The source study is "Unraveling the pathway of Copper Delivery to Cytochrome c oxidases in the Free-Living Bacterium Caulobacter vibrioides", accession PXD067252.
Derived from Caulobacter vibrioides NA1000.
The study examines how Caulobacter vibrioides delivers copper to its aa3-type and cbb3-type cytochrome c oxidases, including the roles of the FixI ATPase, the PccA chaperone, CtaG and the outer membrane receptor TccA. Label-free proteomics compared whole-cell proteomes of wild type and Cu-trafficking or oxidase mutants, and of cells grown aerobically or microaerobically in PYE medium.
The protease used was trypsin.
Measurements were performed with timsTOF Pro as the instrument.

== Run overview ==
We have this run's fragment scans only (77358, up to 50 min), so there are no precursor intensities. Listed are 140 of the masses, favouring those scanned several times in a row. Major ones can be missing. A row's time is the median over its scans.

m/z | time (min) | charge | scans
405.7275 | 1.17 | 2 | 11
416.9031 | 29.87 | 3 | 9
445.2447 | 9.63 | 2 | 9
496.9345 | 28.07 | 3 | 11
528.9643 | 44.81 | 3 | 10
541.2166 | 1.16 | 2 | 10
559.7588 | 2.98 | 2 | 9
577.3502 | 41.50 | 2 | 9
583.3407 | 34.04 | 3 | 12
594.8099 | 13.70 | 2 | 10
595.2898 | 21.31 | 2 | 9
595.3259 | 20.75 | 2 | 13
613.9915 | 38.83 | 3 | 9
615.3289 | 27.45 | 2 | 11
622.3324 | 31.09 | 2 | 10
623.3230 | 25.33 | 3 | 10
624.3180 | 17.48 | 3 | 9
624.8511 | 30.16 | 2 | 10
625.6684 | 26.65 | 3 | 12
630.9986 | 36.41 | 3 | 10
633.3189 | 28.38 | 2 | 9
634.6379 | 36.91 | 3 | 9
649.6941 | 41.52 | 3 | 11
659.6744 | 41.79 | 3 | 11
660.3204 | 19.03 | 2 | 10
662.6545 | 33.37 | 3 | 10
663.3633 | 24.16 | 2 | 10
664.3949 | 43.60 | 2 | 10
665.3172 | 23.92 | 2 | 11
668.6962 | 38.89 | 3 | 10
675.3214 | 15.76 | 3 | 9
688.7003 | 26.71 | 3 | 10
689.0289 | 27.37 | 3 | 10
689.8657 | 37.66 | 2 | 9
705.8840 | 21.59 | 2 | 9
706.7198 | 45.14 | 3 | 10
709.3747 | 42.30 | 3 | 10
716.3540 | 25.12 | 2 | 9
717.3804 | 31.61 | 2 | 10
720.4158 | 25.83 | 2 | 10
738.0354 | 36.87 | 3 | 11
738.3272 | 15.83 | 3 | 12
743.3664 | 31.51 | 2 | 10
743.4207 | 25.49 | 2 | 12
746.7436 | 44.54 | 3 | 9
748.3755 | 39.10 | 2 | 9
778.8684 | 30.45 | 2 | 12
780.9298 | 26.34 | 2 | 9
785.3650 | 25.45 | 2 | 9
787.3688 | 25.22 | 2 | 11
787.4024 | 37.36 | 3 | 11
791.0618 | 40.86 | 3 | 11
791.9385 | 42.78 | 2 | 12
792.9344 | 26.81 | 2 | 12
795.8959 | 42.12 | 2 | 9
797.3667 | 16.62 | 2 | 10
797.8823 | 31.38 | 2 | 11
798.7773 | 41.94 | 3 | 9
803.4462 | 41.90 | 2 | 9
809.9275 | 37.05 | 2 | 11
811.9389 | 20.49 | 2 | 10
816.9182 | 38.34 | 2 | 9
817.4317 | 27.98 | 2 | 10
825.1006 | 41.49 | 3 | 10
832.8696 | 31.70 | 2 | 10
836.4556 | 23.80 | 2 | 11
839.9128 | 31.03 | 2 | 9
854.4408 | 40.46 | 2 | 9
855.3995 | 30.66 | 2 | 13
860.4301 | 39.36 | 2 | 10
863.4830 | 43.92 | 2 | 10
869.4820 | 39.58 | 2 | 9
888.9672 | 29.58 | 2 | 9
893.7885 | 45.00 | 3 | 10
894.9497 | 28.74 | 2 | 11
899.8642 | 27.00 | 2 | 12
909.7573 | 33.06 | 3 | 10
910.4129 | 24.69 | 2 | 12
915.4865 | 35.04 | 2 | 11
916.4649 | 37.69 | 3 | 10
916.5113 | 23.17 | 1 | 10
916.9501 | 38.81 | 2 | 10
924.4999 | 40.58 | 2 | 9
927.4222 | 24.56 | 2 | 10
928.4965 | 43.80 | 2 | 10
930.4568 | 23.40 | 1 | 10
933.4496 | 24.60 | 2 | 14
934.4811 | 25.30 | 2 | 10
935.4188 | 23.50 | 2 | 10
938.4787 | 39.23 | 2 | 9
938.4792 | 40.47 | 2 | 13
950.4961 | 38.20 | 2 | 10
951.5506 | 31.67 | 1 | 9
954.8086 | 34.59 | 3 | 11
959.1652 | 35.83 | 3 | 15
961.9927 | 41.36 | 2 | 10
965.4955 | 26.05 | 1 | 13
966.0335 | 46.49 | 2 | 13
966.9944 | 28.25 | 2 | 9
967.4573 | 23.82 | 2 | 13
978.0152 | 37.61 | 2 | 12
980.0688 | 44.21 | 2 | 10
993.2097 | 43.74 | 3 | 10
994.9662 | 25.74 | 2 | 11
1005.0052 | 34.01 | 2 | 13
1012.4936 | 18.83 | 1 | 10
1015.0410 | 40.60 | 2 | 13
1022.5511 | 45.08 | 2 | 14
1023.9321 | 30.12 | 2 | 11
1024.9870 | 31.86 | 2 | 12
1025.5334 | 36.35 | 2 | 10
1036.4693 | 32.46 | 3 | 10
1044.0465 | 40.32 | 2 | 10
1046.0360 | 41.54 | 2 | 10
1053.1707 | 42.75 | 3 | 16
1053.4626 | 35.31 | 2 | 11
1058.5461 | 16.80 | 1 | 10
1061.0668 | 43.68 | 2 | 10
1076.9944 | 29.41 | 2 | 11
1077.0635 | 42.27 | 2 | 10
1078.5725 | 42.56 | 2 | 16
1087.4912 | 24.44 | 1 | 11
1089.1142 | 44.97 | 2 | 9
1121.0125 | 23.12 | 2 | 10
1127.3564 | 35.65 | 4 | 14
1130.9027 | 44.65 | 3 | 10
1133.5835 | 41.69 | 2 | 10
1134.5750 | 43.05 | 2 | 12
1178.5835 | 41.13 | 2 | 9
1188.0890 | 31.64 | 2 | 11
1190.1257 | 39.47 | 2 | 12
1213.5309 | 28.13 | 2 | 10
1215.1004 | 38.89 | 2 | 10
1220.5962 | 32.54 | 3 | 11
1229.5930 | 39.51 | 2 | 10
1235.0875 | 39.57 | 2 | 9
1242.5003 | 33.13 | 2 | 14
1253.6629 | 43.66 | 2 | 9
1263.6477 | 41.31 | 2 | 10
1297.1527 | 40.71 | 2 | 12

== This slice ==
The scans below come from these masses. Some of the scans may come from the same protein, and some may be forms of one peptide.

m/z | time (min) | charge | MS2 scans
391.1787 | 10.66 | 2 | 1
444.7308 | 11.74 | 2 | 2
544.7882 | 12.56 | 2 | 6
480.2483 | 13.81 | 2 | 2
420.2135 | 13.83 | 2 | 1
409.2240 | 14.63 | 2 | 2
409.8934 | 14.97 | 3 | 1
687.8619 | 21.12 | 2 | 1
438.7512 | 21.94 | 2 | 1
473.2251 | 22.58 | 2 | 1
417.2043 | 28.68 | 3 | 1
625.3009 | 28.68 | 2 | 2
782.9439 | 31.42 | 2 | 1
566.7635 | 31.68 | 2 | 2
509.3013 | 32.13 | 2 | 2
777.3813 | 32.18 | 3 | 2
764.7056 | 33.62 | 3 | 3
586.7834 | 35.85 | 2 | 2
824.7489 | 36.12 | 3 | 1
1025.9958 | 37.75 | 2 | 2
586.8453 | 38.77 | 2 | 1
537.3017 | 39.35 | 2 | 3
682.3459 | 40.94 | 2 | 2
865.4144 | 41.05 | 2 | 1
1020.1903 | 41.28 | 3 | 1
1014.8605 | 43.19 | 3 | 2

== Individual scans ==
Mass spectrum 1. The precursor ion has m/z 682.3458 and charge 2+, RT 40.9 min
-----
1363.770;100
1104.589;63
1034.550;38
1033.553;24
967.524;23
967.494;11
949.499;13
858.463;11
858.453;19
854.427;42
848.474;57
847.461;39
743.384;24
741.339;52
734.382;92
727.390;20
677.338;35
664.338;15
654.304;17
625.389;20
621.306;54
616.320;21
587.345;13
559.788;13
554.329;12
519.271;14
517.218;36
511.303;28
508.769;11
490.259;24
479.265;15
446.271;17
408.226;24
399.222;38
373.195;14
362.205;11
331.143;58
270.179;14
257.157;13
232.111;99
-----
Hits:
- C(+57.02)VAWLLMQSAGK (confidence 0.99)
What each peak is: 232.111 -> a2, 331.143 -> b3, 362.205 -> y4, 490.259 -> y5, 508.769 -> y9-NH3^2, 517.218 -> b4, 621.306 -> y6, 734.382 -> y7, 743.384 -> b6, 847.461 -> y8, 1033.553 -> y9, 1104.589 -> y10

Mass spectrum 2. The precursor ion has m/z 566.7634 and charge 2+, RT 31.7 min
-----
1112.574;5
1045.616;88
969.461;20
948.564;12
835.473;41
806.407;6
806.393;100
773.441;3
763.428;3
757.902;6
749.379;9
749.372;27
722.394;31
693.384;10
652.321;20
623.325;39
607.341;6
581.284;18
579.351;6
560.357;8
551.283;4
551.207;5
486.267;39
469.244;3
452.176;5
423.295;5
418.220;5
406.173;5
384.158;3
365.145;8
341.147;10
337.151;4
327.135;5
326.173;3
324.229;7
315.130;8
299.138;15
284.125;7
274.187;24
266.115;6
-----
Hits:
- YYGPAYGWR (confidence 0.99)
What each peak is: 299.138 -> a2, 327.135 -> b2, 384.158 -> b3, 418.220 -> y3, 581.284 -> y4, 652.321 -> y5, 749.372 -> y6, 806.393 -> y7, 969.461 -> y8
Further peaks fit a co-eluting peptide: NAEGPADPIIVHPDVR, charge 3, m/z 567.30; its peaks: 274.187 -> y2, 315.130 -> b3, 486.267 -> y4, 623.325 -> y5, 722.394 -> y6, 835.473 -> y7, 948.564 -> y8, 1045.616 -> y9

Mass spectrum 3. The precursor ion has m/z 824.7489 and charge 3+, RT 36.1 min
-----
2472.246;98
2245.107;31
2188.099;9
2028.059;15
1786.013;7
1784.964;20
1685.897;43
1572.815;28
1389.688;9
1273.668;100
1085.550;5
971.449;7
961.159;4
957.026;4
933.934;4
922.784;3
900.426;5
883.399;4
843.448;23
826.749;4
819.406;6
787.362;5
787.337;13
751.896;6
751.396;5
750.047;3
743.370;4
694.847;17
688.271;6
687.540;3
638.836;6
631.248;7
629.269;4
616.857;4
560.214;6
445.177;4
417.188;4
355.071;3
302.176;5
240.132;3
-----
Hits:
- GGIGC(+57.02)DQVIAIDPPRAEGASAYVR (confidence 0.90)
What each peak is: 560.214 -> b6, 688.271 -> b7, 694.847 -> y13^2, 751.396 -> y14^2, 751.896 -> y14^2 13C, 787.337 -> b8, 843.448 -> y16^2, 883.399 -> b9-NH3, 900.426 -> b9, 957.026 -> y18^2, 971.449 -> b10, 1085.550 -> y20-H2O^2, 1273.668 -> y12, 1572.815 -> y15, 1685.897 -> y16, 1784.964 -> y17, 2028.059 -> y19, 2188.099 -> y20, 2245.107 -> y21, 2472.246 -> parent

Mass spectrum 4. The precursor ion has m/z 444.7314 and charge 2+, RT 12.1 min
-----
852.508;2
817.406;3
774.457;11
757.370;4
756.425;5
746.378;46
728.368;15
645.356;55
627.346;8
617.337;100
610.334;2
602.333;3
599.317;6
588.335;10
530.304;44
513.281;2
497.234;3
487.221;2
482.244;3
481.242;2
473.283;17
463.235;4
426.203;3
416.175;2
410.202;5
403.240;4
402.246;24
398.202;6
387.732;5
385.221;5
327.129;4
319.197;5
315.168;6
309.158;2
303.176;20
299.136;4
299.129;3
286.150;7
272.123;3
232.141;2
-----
Hits:
- AAESGAVAGR (confidence 0.99)
What each peak is: 232.141 -> y2, 272.123 -> b3, 286.150 -> y3-NH3, 303.176 -> y3, 315.168 -> SGAV internal, 385.221 -> y4-NH3, 402.246 -> y4, 416.175 -> b5, 473.283 -> y5, 487.221 -> b6, 513.281 -> y6-NH3, 530.304 -> y6, 599.317 -> y7-H2O, 617.337 -> y7, 728.368 -> y8-H2O, 746.378 -> y8, 817.406 -> y9

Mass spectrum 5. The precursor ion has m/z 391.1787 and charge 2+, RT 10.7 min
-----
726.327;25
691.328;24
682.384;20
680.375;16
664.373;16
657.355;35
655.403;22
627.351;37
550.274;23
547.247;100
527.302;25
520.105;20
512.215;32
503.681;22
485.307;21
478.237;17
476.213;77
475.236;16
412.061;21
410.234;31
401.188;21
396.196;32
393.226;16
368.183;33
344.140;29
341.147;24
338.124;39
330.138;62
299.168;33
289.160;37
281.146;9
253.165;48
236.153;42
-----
Hits:
- AYAEGDR (confidence 0.50)
- none of these (confidence 0.50)
What each peak is: 330.138 -> y3-NH3, 476.213 -> y4, 547.247 -> y5

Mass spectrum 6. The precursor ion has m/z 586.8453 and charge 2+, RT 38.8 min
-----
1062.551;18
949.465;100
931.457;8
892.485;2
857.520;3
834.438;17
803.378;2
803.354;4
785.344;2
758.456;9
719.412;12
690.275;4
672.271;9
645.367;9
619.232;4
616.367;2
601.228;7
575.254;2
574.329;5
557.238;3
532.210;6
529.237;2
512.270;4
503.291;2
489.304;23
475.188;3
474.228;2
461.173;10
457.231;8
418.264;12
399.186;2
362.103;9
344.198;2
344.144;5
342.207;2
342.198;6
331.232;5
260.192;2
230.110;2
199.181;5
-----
Hits:
- IAMVLAAGLGTR (confidence 0.90)
What each peak is: 503.291 -> y5, 574.329 -> y6, 645.367 -> y7, 758.456 -> y8, 857.520 -> y9

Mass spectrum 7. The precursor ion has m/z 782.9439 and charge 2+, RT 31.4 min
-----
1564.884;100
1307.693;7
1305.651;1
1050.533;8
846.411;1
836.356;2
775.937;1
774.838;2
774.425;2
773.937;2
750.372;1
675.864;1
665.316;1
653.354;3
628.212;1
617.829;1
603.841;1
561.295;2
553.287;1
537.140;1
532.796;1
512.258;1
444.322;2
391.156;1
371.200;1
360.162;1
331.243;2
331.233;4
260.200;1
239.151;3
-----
Hits:
- VRDHTAAELGALALK (confidence 0.90)
What each peak is: 239.151 -> b2-NH3, 260.200 -> y2, 331.233 -> y3, 371.200 -> b3, 444.322 -> y4, 561.295 -> b11^2, 617.829 -> b12^2, 653.354 -> b13^2, 773.937 -> parent-H2O^2, 774.425 -> parent-NH3^2, 1050.533 -> b10, 1564.884 -> parent

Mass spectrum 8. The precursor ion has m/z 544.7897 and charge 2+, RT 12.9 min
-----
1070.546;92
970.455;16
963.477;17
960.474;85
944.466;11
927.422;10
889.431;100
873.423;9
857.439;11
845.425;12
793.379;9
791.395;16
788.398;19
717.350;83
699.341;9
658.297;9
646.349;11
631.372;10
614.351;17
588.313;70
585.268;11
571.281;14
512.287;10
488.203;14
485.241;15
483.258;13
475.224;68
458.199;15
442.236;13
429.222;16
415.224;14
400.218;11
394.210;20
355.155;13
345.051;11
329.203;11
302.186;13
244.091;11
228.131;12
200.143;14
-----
Hits:
- KATAELQN(+0.98)GR (confidence 0.90)
- KATAELQ(+0.98)NGR (confidence 0.05)
What each peak is (top candidate): 200.143 -> b2, 244.091 -> QN(+0.98) internal, 429.222 -> b8^2, 458.199 -> y4-NH3, 475.224 -> y4, 483.258 -> b5-H2O, 571.281 -> y5-NH3, 588.313 -> y5, 614.351 -> b6, 699.341 -> y6-H2O, 717.350 -> y6, 788.398 -> y7, 857.439 -> b8, 889.431 -> y8, 960.474 -> y9

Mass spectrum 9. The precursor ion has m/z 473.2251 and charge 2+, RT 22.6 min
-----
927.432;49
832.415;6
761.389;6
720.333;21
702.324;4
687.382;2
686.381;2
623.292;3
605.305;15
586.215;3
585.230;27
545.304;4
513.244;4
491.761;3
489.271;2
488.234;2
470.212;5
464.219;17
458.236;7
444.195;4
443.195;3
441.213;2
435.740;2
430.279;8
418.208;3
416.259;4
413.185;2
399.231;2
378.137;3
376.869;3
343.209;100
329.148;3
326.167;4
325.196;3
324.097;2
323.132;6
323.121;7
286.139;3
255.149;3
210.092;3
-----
Hits:
- QPDFDPAR (confidence 0.99)
What each peak is: 323.132 -> b3-H2O, 325.196 -> y3-H2O, 343.209 -> y3, 441.213 -> y4-NH3, 458.236 -> y4, 464.219 -> parent-H2O^2, 470.212 -> b4-H2O, 585.230 -> b5-H2O, 586.215 -> b5-NH3, 605.305 -> y5, 702.324 -> y6-H2O, 720.333 -> y6

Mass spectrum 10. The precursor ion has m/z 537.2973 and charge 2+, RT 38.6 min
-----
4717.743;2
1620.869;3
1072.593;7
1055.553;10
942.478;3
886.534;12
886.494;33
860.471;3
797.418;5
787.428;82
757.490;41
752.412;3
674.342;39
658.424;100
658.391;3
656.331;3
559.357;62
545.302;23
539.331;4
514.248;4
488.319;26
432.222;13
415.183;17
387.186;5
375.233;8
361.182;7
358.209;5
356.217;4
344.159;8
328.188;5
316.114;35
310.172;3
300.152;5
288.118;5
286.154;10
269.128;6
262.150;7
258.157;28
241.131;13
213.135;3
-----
Hits: no reliable match
Part of the spectrum fits: DAEVVALLSR, charge 2, m/z 536.80; its peaks: 262.150 -> y2, 316.114 -> b3, 375.233 -> y3, 415.183 -> b4, 488.319 -> y4, 514.248 -> b5, 559.357 -> y5, 658.424 -> y6, 757.490 -> y7, 886.534 -> y8

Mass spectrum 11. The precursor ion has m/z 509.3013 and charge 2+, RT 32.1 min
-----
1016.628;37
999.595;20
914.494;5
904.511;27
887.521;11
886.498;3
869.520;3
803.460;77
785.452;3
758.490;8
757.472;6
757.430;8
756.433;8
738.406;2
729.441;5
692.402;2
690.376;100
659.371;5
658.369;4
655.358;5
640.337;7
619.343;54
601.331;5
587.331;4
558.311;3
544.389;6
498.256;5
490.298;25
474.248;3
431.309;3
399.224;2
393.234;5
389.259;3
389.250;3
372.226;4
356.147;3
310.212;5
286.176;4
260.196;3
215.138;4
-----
Hits:
- LTLAETTLR (confidence 0.99)
What each peak is: 215.138 -> b2, 286.176 -> TLA internal, 310.212 -> b3-H2O, 372.226 -> y3-NH3, 389.250 -> y3, 490.298 -> y4, 601.331 -> y5-H2O, 619.343 -> y5, 690.376 -> y6, 785.452 -> y7-H2O, 803.460 -> y7, 886.498 -> y8-H2O, 904.511 -> y8

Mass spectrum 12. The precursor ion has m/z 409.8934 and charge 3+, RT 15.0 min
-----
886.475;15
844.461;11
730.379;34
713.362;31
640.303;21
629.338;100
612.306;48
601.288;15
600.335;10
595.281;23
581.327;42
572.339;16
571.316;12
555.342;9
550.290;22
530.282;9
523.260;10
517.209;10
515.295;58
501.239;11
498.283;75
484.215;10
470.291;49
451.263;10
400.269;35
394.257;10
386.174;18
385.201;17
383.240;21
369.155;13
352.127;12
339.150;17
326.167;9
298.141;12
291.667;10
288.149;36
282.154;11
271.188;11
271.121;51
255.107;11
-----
Hits:
- MRPLTNDRPK (confidence 0.99)
What each peak is: 271.121 -> b2-NH3, 288.149 -> b2, 383.240 -> y3-NH3, 385.201 -> b3, 400.269 -> y3, 470.291 -> a4, 498.283 -> b4, 515.295 -> y4, 581.327 -> b5-H2O, 612.306 -> y5-NH3, 629.338 -> y5, 713.362 -> y6-NH3, 730.379 -> y6

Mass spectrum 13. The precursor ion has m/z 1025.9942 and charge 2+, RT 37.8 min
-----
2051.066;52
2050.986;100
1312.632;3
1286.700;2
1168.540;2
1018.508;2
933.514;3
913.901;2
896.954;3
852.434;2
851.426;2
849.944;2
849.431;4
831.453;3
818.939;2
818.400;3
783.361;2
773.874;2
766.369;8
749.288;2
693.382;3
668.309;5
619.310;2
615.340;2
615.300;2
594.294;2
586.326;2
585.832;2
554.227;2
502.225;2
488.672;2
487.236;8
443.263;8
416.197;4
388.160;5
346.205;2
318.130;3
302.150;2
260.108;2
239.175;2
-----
Hits:
- VC(+57.02)GVAPEGLWMHVGDPQAK (confidence 0.90)
What each peak is: 260.108 -> b2, 346.205 -> y3, 416.197 -> b4, 443.263 -> y4, 487.236 -> b5, 615.300 -> y6, 773.874 -> y14-H2O^2, 818.400 -> y15^2, 851.426 -> y8, 852.434 -> y8 13C, 1168.540 -> y10, 2050.986 -> parent

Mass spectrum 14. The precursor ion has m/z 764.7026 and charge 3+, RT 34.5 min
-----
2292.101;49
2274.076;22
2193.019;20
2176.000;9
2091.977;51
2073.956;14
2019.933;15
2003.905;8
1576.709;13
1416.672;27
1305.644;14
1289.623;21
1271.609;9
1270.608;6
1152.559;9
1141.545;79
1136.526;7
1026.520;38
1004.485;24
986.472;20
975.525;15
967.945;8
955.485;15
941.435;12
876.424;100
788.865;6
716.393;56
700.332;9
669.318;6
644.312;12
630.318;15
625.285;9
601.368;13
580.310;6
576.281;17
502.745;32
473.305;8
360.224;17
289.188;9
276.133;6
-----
Hits:
- VTASDRPDLADFQC(+57.02)N(+0.98)GALAAAK (confidence 0.99)
What each peak is: 276.133 -> FQ internal, 289.188 -> y3, 360.224 -> y4, 473.305 -> y5, 502.745 -> y10^2, 576.281 -> y11^2, 601.368 -> y7, 625.285 -> y12-NH3^2, 630.318 -> b6, 669.318 -> y13^2, 700.332 -> b13-NH3^2, 716.393 -> y8, 788.865 -> b14^2, 876.424 -> y9, 955.485 -> b9, 1004.485 -> y10, 1026.520 -> b10, 1141.545 -> b11, 1270.608 -> b12-H2O, 1271.609 -> b12-H2O 13C, 1416.672 -> b13, 1576.709 -> b14, 2003.905 -> b19, 2073.956 -> y20-H2O, 2091.977 -> y20, 2176.000 -> y21-NH3, 2193.019 -> y21, 2292.101 -> parent

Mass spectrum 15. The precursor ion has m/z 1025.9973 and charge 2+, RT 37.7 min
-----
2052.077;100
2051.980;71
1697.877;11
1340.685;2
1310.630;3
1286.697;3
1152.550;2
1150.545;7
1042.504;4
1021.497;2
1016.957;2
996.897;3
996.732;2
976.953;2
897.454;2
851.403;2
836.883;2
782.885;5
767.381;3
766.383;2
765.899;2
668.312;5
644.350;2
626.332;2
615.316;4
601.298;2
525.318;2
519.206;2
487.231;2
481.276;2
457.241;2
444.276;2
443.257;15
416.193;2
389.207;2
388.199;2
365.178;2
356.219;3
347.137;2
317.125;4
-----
The same precursor as scan 13 and at about the same time. Shared peaks include that scan's b4, b5 and y4.
Hits:
- VC(+57.02)GVAPEGLWMHVGDPQAK (confidence 0.90)
What each peak is: 317.125 -> b3, 388.199 -> a4, 416.193 -> b4, 443.257 -> y4, 487.231 -> b5, 782.885 -> y14^2, 1150.545 -> y10-H2O

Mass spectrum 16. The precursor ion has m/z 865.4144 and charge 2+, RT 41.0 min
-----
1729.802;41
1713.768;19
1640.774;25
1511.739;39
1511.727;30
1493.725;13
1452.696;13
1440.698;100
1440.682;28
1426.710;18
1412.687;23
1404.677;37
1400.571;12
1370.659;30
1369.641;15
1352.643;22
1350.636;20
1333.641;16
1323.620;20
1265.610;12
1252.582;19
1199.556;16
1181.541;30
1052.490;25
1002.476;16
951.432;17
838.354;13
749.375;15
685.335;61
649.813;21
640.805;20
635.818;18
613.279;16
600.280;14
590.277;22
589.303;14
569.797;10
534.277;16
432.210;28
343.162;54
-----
Hits:
- STDPNWHLTFVAAAEA (confidence 0.99)
What each peak is: 343.162 -> y4-H2O, 432.210 -> y5, 600.280 -> b10^2, 640.805 -> b11-H2O^2, 649.813 -> b11^2, 685.335 -> b12^2, 749.375 -> PNWHLT internal, 838.354 -> b7, 951.432 -> b8, 1052.490 -> b9, 1181.541 -> b10-H2O, 1199.556 -> b10, 1352.643 -> b12-NH3, 1369.641 -> b12, 1426.710 -> y13, 1440.698 -> b13, 1493.725 -> b14-H2O, 1511.727 -> b14, 1640.774 -> b15

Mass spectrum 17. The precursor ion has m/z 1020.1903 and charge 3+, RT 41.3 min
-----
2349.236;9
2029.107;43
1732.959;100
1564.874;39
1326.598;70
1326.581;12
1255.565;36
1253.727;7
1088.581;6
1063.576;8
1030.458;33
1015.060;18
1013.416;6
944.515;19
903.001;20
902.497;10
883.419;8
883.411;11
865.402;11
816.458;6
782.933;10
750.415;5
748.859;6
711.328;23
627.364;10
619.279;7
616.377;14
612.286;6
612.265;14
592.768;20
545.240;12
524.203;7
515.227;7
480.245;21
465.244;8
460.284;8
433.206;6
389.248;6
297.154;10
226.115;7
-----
Hits:
- QPEDAAVTAM(+15.99)PGAAPAPVDPVLQAEGVATLR (confidence 0.85)
- none of these (confidence 0.15)
What each peak is: 226.115 -> b2, 297.154 -> PGAA internal, 389.248 -> y3, 460.284 -> y4, 465.244 -> PGAAPA internal, 480.245 -> PAPVD internal, 524.203 -> b5-NH3, 612.265 -> b6, 616.377 -> y6, 627.364 -> y12^2, 711.328 -> b7, 782.933 -> y15^2, 816.458 -> y8, 865.402 -> b9-H2O, 883.419 -> b9, 902.497 -> y18^2, 903.001 -> y18^2 13C, 944.515 -> y9, 1013.416 -> b10-NH3, 1015.060 -> y21^2, 1030.458 -> b10, 1088.581 -> y22^2, 1253.727 -> y12, 1255.565 -> b13, 1326.598 -> b14, 1564.874 -> y15, 1732.959 -> y17, 2029.107 -> y21

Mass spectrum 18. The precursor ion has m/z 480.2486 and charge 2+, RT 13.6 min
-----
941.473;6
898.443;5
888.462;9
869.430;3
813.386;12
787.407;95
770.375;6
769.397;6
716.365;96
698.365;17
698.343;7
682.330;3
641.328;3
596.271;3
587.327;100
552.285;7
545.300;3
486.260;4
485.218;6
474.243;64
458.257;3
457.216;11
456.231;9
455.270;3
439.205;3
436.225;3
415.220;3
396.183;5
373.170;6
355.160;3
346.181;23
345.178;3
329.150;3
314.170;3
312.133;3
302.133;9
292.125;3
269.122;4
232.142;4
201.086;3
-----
Hits:
- ATAELQNGR (confidence 0.99)
What each peak is: 201.086 -> AE internal, 232.142 -> y2, 302.133 -> TAE internal, 314.170 -> AEL internal, 329.150 -> y3-NH3, 345.178 -> a4, 346.181 -> y3, 355.160 -> b4-H2O, 373.170 -> b4, 415.220 -> TAEL internal, 436.225 -> y8-NH3^2, 456.231 -> y4-H2O, 457.216 -> y4-NH3, 474.243 -> y4, 486.260 -> b5, 587.327 -> y5, 698.365 -> y6-H2O, 716.365 -> y6, 769.397 -> y7-H2O, 770.375 -> y7-NH3, 787.407 -> y7, 888.462 -> y8

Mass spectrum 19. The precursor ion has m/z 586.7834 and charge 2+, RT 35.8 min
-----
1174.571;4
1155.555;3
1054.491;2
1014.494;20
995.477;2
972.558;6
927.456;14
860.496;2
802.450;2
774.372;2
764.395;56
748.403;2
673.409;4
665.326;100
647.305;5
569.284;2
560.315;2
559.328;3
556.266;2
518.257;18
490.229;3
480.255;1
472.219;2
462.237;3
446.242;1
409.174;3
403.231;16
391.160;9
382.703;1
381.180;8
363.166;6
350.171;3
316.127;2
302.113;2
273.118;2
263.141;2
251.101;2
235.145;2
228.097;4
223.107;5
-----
Hits:
- GTSYVFDLDR (confidence 0.99)
What each peak is: 223.107 -> SY-CO internal, 228.097 -> b3-H2O, 235.145 -> YV-CO internal, 251.101 -> SY internal, 263.141 -> YV internal, 273.118 -> y2-NH3, 350.171 -> SYV internal, 381.180 -> a4, 382.703 -> y6^2, 391.160 -> b4-H2O, 403.231 -> y3, 409.174 -> b4, 490.229 -> b5-H2O, 518.257 -> y4, 647.305 -> y5-H2O, 665.326 -> y5, 764.395 -> y6, 927.456 -> y7, 1014.494 -> y8

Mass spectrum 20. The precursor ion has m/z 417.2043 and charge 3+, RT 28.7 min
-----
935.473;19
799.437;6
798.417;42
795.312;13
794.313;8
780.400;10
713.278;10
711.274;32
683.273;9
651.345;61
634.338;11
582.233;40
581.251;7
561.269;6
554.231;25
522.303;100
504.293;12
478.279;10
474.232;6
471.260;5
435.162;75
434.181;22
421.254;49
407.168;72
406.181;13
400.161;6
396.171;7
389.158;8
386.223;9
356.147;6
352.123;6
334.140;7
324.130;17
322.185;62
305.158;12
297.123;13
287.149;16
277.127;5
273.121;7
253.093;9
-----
Hits:
- QADHFETVFR (confidence 0.99)
What each peak is: 253.093 -> DH internal, 297.123 -> b3-H2O, 305.158 -> y2-NH3, 322.185 -> y2, 324.130 -> ADH internal, 356.147 -> b6-NH3^2, 400.161 -> DHF internal, 421.254 -> y3, 434.181 -> b4-H2O, 435.162 -> b4-NH3, 504.293 -> y4-H2O, 522.303 -> y4, 561.269 -> y9^2, 581.251 -> b5-H2O, 582.233 -> b5-NH3, 651.345 -> y5, 711.274 -> b6-NH3, 780.400 -> y6-H2O, 798.417 -> y6, 935.473 -> y7

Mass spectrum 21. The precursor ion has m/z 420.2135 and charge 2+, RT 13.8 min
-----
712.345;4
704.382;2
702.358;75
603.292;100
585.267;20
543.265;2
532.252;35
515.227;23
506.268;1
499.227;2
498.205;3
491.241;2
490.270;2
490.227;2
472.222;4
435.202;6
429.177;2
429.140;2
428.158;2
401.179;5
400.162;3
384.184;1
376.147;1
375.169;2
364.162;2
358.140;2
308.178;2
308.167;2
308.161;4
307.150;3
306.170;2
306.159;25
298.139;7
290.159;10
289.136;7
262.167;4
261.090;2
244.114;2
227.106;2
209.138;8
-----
Hits:
- HVAPEMR (confidence 0.99)
What each peak is: 209.138 -> a2, 261.090 -> EM internal, 289.136 -> y2-NH3, 290.159 -> b3-H2O, 298.139 -> APE internal, 306.159 -> y2, 308.167 -> b3, 358.140 -> PEM internal, 429.177 -> APEM internal, 435.202 -> y3, 515.227 -> y4-NH3, 532.252 -> y4, 603.292 -> y5, 702.358 -> y6

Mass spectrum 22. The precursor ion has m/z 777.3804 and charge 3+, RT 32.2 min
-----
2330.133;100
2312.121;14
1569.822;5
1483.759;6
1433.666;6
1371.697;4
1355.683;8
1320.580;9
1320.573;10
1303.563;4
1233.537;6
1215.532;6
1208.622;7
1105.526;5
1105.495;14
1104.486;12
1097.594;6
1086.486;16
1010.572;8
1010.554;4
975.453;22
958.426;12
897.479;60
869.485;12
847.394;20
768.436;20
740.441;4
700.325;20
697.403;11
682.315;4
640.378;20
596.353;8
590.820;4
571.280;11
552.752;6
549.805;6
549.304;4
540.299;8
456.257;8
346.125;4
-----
Hits:
- LREAGLGAELSEEQFEDTAHK (confidence 0.99)
What each peak is: 346.125 -> SEE internal, 456.257 -> y4, 540.299 -> b11-H2O^2, 549.304 -> b11^2, 552.752 -> y9^2, 571.280 -> y5, 640.378 -> b6, 682.315 -> y6-H2O, 697.403 -> b7, 700.325 -> y6, 740.441 -> a8, 768.436 -> b8, 847.394 -> y7, 869.485 -> a9, 897.479 -> b9, 958.426 -> y8-NH3, 975.453 -> y8, 1010.554 -> b10, 1086.486 -> y9-H2O, 1097.594 -> b11, 1104.486 -> y9, 1105.495 -> y9 13C, 1208.622 -> b12-H2O, 1215.532 -> y10-H2O, 1233.537 -> y10, 1320.573 -> y11, 1355.683 -> b13, 1433.666 -> y12, 2330.133 -> parent

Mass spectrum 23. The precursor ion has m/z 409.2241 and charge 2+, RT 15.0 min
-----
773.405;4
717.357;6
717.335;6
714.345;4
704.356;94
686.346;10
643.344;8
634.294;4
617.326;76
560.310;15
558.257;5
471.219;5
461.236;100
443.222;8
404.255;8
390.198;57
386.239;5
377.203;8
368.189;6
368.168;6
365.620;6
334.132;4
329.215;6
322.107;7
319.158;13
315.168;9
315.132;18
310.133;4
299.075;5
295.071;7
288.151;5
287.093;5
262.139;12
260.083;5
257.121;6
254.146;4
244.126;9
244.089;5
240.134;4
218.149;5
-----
Hits:
- LSGVAAGDK (confidence 0.99)
What each peak is: 240.134 -> b3-H2O, 244.126 -> y2-H2O, 262.139 -> y2, 315.132 -> AAGD internal, 315.168 -> SGVA internal, 319.158 -> y3, 390.198 -> y4, 443.222 -> y5-H2O, 461.236 -> y5, 560.310 -> y6, 617.326 -> y7, 686.346 -> y8-H2O, 704.356 -> y8

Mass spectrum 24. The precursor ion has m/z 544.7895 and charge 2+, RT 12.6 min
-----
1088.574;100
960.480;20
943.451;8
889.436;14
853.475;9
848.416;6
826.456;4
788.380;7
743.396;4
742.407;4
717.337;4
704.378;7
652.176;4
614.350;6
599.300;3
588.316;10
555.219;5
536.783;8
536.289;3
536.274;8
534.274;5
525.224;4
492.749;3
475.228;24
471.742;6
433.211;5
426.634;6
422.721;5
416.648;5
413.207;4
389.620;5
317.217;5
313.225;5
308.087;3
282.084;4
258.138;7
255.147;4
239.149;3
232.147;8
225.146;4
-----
Hits:
- KATAELQN(+0.98)GR (confidence 0.45)
- KATAELQ(+0.98)NGR (confidence 0.40)
- none of these (confidence 0.15)
What each peak is (top candidate): 471.742 -> y9-H2O^2, 475.228 -> y4, 536.274 -> parent-NH3^2, 588.316 -> y5, 614.350 -> b6, 742.407 -> b7, 788.380 -> y7, 889.436 -> y8, 943.451 -> y9-NH3, 960.480 -> y9, 1088.574 -> parent

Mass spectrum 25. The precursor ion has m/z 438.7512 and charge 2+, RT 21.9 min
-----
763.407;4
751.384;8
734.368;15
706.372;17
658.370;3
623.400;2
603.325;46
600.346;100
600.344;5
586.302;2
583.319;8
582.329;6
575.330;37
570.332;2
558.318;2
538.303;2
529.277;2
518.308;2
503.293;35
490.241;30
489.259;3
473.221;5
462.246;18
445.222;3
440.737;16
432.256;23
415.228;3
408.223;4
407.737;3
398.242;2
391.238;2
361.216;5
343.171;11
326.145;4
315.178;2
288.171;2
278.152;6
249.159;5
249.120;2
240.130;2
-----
Hits:
- IYPAASVR (confidence 0.99)
What each peak is: 249.159 -> a2, 361.216 -> y3, 415.228 -> y4-NH3, 432.256 -> y4, 503.293 -> y5, 582.329 -> y6-H2O, 583.319 -> y6-NH3, 600.346 -> y6, 763.407 -> y7

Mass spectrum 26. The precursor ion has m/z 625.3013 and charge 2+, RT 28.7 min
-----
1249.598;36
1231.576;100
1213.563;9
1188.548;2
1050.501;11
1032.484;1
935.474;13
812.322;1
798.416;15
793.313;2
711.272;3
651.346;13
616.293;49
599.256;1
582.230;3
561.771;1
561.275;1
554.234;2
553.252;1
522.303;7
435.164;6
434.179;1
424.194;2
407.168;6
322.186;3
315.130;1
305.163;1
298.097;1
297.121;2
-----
The same neutral mass as scan 20, at another charge and at about the same time. Shared peaks include scan 20's y2, y4, y5, y6, y7 and y9^2.
Hits:
- QADHFETVFR (confidence 0.99)
What each peak is: 297.121 -> b3-H2O, 305.163 -> y2-NH3, 315.130 -> b3, 322.186 -> y2, 434.179 -> b4-H2O, 435.164 -> b4-NH3, 522.303 -> y4, 561.275 -> y9^2, 561.771 -> y9^2 13C, 582.230 -> b5-NH3, 599.256 -> b5, 616.293 -> parent-H2O^2, 651.346 -> y5, 711.272 -> b6-NH3, 798.416 -> y6, 812.322 -> b7-NH3, 935.474 -> y7, 1032.484 -> y8-H2O, 1050.501 -> y8, 1249.598 -> parent

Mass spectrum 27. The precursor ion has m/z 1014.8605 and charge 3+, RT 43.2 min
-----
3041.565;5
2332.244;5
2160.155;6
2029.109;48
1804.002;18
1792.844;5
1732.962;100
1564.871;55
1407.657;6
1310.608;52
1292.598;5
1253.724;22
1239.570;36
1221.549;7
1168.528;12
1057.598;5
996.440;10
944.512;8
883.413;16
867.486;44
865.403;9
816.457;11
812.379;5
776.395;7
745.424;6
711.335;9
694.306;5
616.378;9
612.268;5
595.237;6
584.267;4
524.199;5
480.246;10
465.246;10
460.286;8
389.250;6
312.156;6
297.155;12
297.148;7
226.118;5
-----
Against scan 17, the neutral mass is about 15.99 Da lighter. Recurring here: scan 17's y4, y6, y8, y9, y12, y15, y17 and y21. Moved by the same mass: scan 17's b13 to 1239.570, b14 to 1310.608.
Hits:
- QPEDAAVTAMPGAAPAPVDPVLQAEGVATLR (confidence 0.99)
What each peak is: 226.118 -> b2, 297.155 -> PGAA internal, 312.156 -> PVD internal, 389.250 -> y3, 460.286 -> y4, 465.246 -> PGAAPA internal, 480.246 -> PAPVD internal, 524.199 -> b5-NH3, 584.267 -> a6, 595.237 -> b6-NH3, 612.268 -> b6, 616.378 -> y6, 694.306 -> b7-NH3, 711.335 -> b7, 745.424 -> y7, 812.379 -> b8, 816.457 -> y8, 865.403 -> b9-H2O, 883.413 -> b9, 944.512 -> y9, 996.440 -> b10-H2O, 1057.598 -> y10, 1168.528 -> b12, 1221.549 -> b13-H2O, 1239.570 -> b13, 1253.724 -> y12, 1292.598 -> b14-H2O, 1310.608 -> b14, 1407.657 -> b15, 1564.871 -> y15, 1732.962 -> y17, 1804.002 -> y18, 2029.109 -> y21, 2160.155 -> y22, 2332.244 -> y24

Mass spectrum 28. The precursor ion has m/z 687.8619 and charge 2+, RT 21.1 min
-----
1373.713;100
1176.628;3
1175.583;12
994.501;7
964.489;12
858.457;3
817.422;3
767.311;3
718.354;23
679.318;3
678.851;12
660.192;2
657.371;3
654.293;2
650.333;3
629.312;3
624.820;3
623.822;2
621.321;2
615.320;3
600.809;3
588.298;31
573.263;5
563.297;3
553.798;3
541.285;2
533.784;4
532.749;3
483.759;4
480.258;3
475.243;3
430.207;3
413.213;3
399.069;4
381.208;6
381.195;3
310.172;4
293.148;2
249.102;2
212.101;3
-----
Hits:
- KAPNFVAEHAYK (confidence 0.99)
What each peak is: 212.101 -> PN internal, 293.148 -> y2-NH3, 310.172 -> y2, 381.208 -> y3, 430.207 -> APNF internal, 541.285 -> b5-NH3, 588.298 -> y10^2, 623.822 -> y11^2, 629.312 -> y5-H2O, 657.371 -> b6, 678.851 -> parent-H2O^2, 718.354 -> y6, 817.422 -> y7, 964.489 -> y8, 994.501 -> b9, 1175.583 -> y10

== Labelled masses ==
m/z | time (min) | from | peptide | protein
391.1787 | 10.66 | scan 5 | AYAEGDR (uncertain) | Tim44-like domain protein (A0A0H3CE89), if the peptide is right
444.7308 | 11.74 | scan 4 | AAESGAVAGR | argS
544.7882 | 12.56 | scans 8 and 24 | KATAELQN(+0.98)GR (site uncertain) | argS
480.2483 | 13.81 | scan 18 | ATAELQNGR | argS
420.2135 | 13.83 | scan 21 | HVAPEMR | Glycerophosphoryl diester phosphodiesterase (A0A0H3C9X0)
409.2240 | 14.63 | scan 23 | LSGVAAGDK | dapF
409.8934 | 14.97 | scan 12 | MRPLTNDRPK | murU
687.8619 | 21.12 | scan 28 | KAPNFVAEHAYK | argS
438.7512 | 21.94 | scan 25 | IYPAASVR | argS
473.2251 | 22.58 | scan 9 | QPDFDPAR | Tim44-like domain protein (A0A0H3CE89)
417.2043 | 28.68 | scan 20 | QADHFETVFR | argS
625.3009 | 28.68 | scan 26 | QADHFETVFR | argS
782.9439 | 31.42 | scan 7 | VRDHTAAELGALALK | Glycerophosphoryl diester phosphodiesterase (A0A0H3C9X0)
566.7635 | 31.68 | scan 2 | YYGPAYGWR | DUF4136 domain-containing protein (A0A0H3C597)
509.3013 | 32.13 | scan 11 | LTLAETTLR | argS
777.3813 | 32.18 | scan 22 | LREAGLGAELSEEQFEDTAHK | argS
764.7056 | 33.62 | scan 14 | VTASDRPDLADFQC(+57.02)N(+0.98)GALAAAK | argS
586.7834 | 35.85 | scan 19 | GTSYVFDLDR | argS
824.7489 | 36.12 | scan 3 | GGIGC(+57.02)DQVIAIDPPRAEGASAYVR | dapF
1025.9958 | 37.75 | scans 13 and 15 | VC(+57.02)GVAPEGLWMHVGDPQAK | murU
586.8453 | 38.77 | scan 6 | IAMVLAAGLGTR | murU
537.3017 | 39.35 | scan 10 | unassigned | -
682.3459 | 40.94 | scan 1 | C(+57.02)VAWLLMQSAGK | dapF
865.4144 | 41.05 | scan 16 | STDPNWHLTFVAAAEA | Tim44-like domain protein (A0A0H3CE89)
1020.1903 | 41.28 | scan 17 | QPEDAAVTAM(+15.99)PGAAPAPVDPVLQAEGVATLR | Tim44-like domain protein (A0A0H3CE89)
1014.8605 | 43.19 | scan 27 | QPEDAAVTAMPGAAPAPVDPVLQAEGVATLR | Tim44-like domain protein (A0A0H3CE89)

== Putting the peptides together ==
- Scans 1, 3 and 23: 3 peptides of Diaminopimelate epimerase (dapF, B8GVW2). These scans cover residues 45-68, 86-97 and 109-117 of its 288 residues.
- Scans 4, 8, 11, 14, 18, 19, 20, 22, 24, 25, 26 and 28: 10 peptides of Arginine--tRNA ligase (argS, B8H4W0). These scans cover residues 28-49, 219-226, 239-248, 365-374, 428-448, 464-473, 499-508, 537-548 and 575-583 of its 600 residues.
- Scans 6, 12, 13 and 15: 3 peptides of N-acetylmuramate alpha-1-phosphate uridylyltransferase (murU, Q9A2M1). These scans cover residues 7-28 and 214-232 of its 242 residues.
- Scans 7 and 21: 2 peptides of Glycerophosphoryl diester phosphodiesterase (CCNA_02240, A0A0H3C9X0). These scans cover residues 83-97 and 184-190 of its 257 residues.
- Scans 9, 16, 17 and 27: 3 peptides of Tim44-like domain protein (CCNA_03857, A0A0H3CE89). These scans cover residues 34-64, 67-74 and 185-200 of its 200 residues. Scan 5 may belong here too.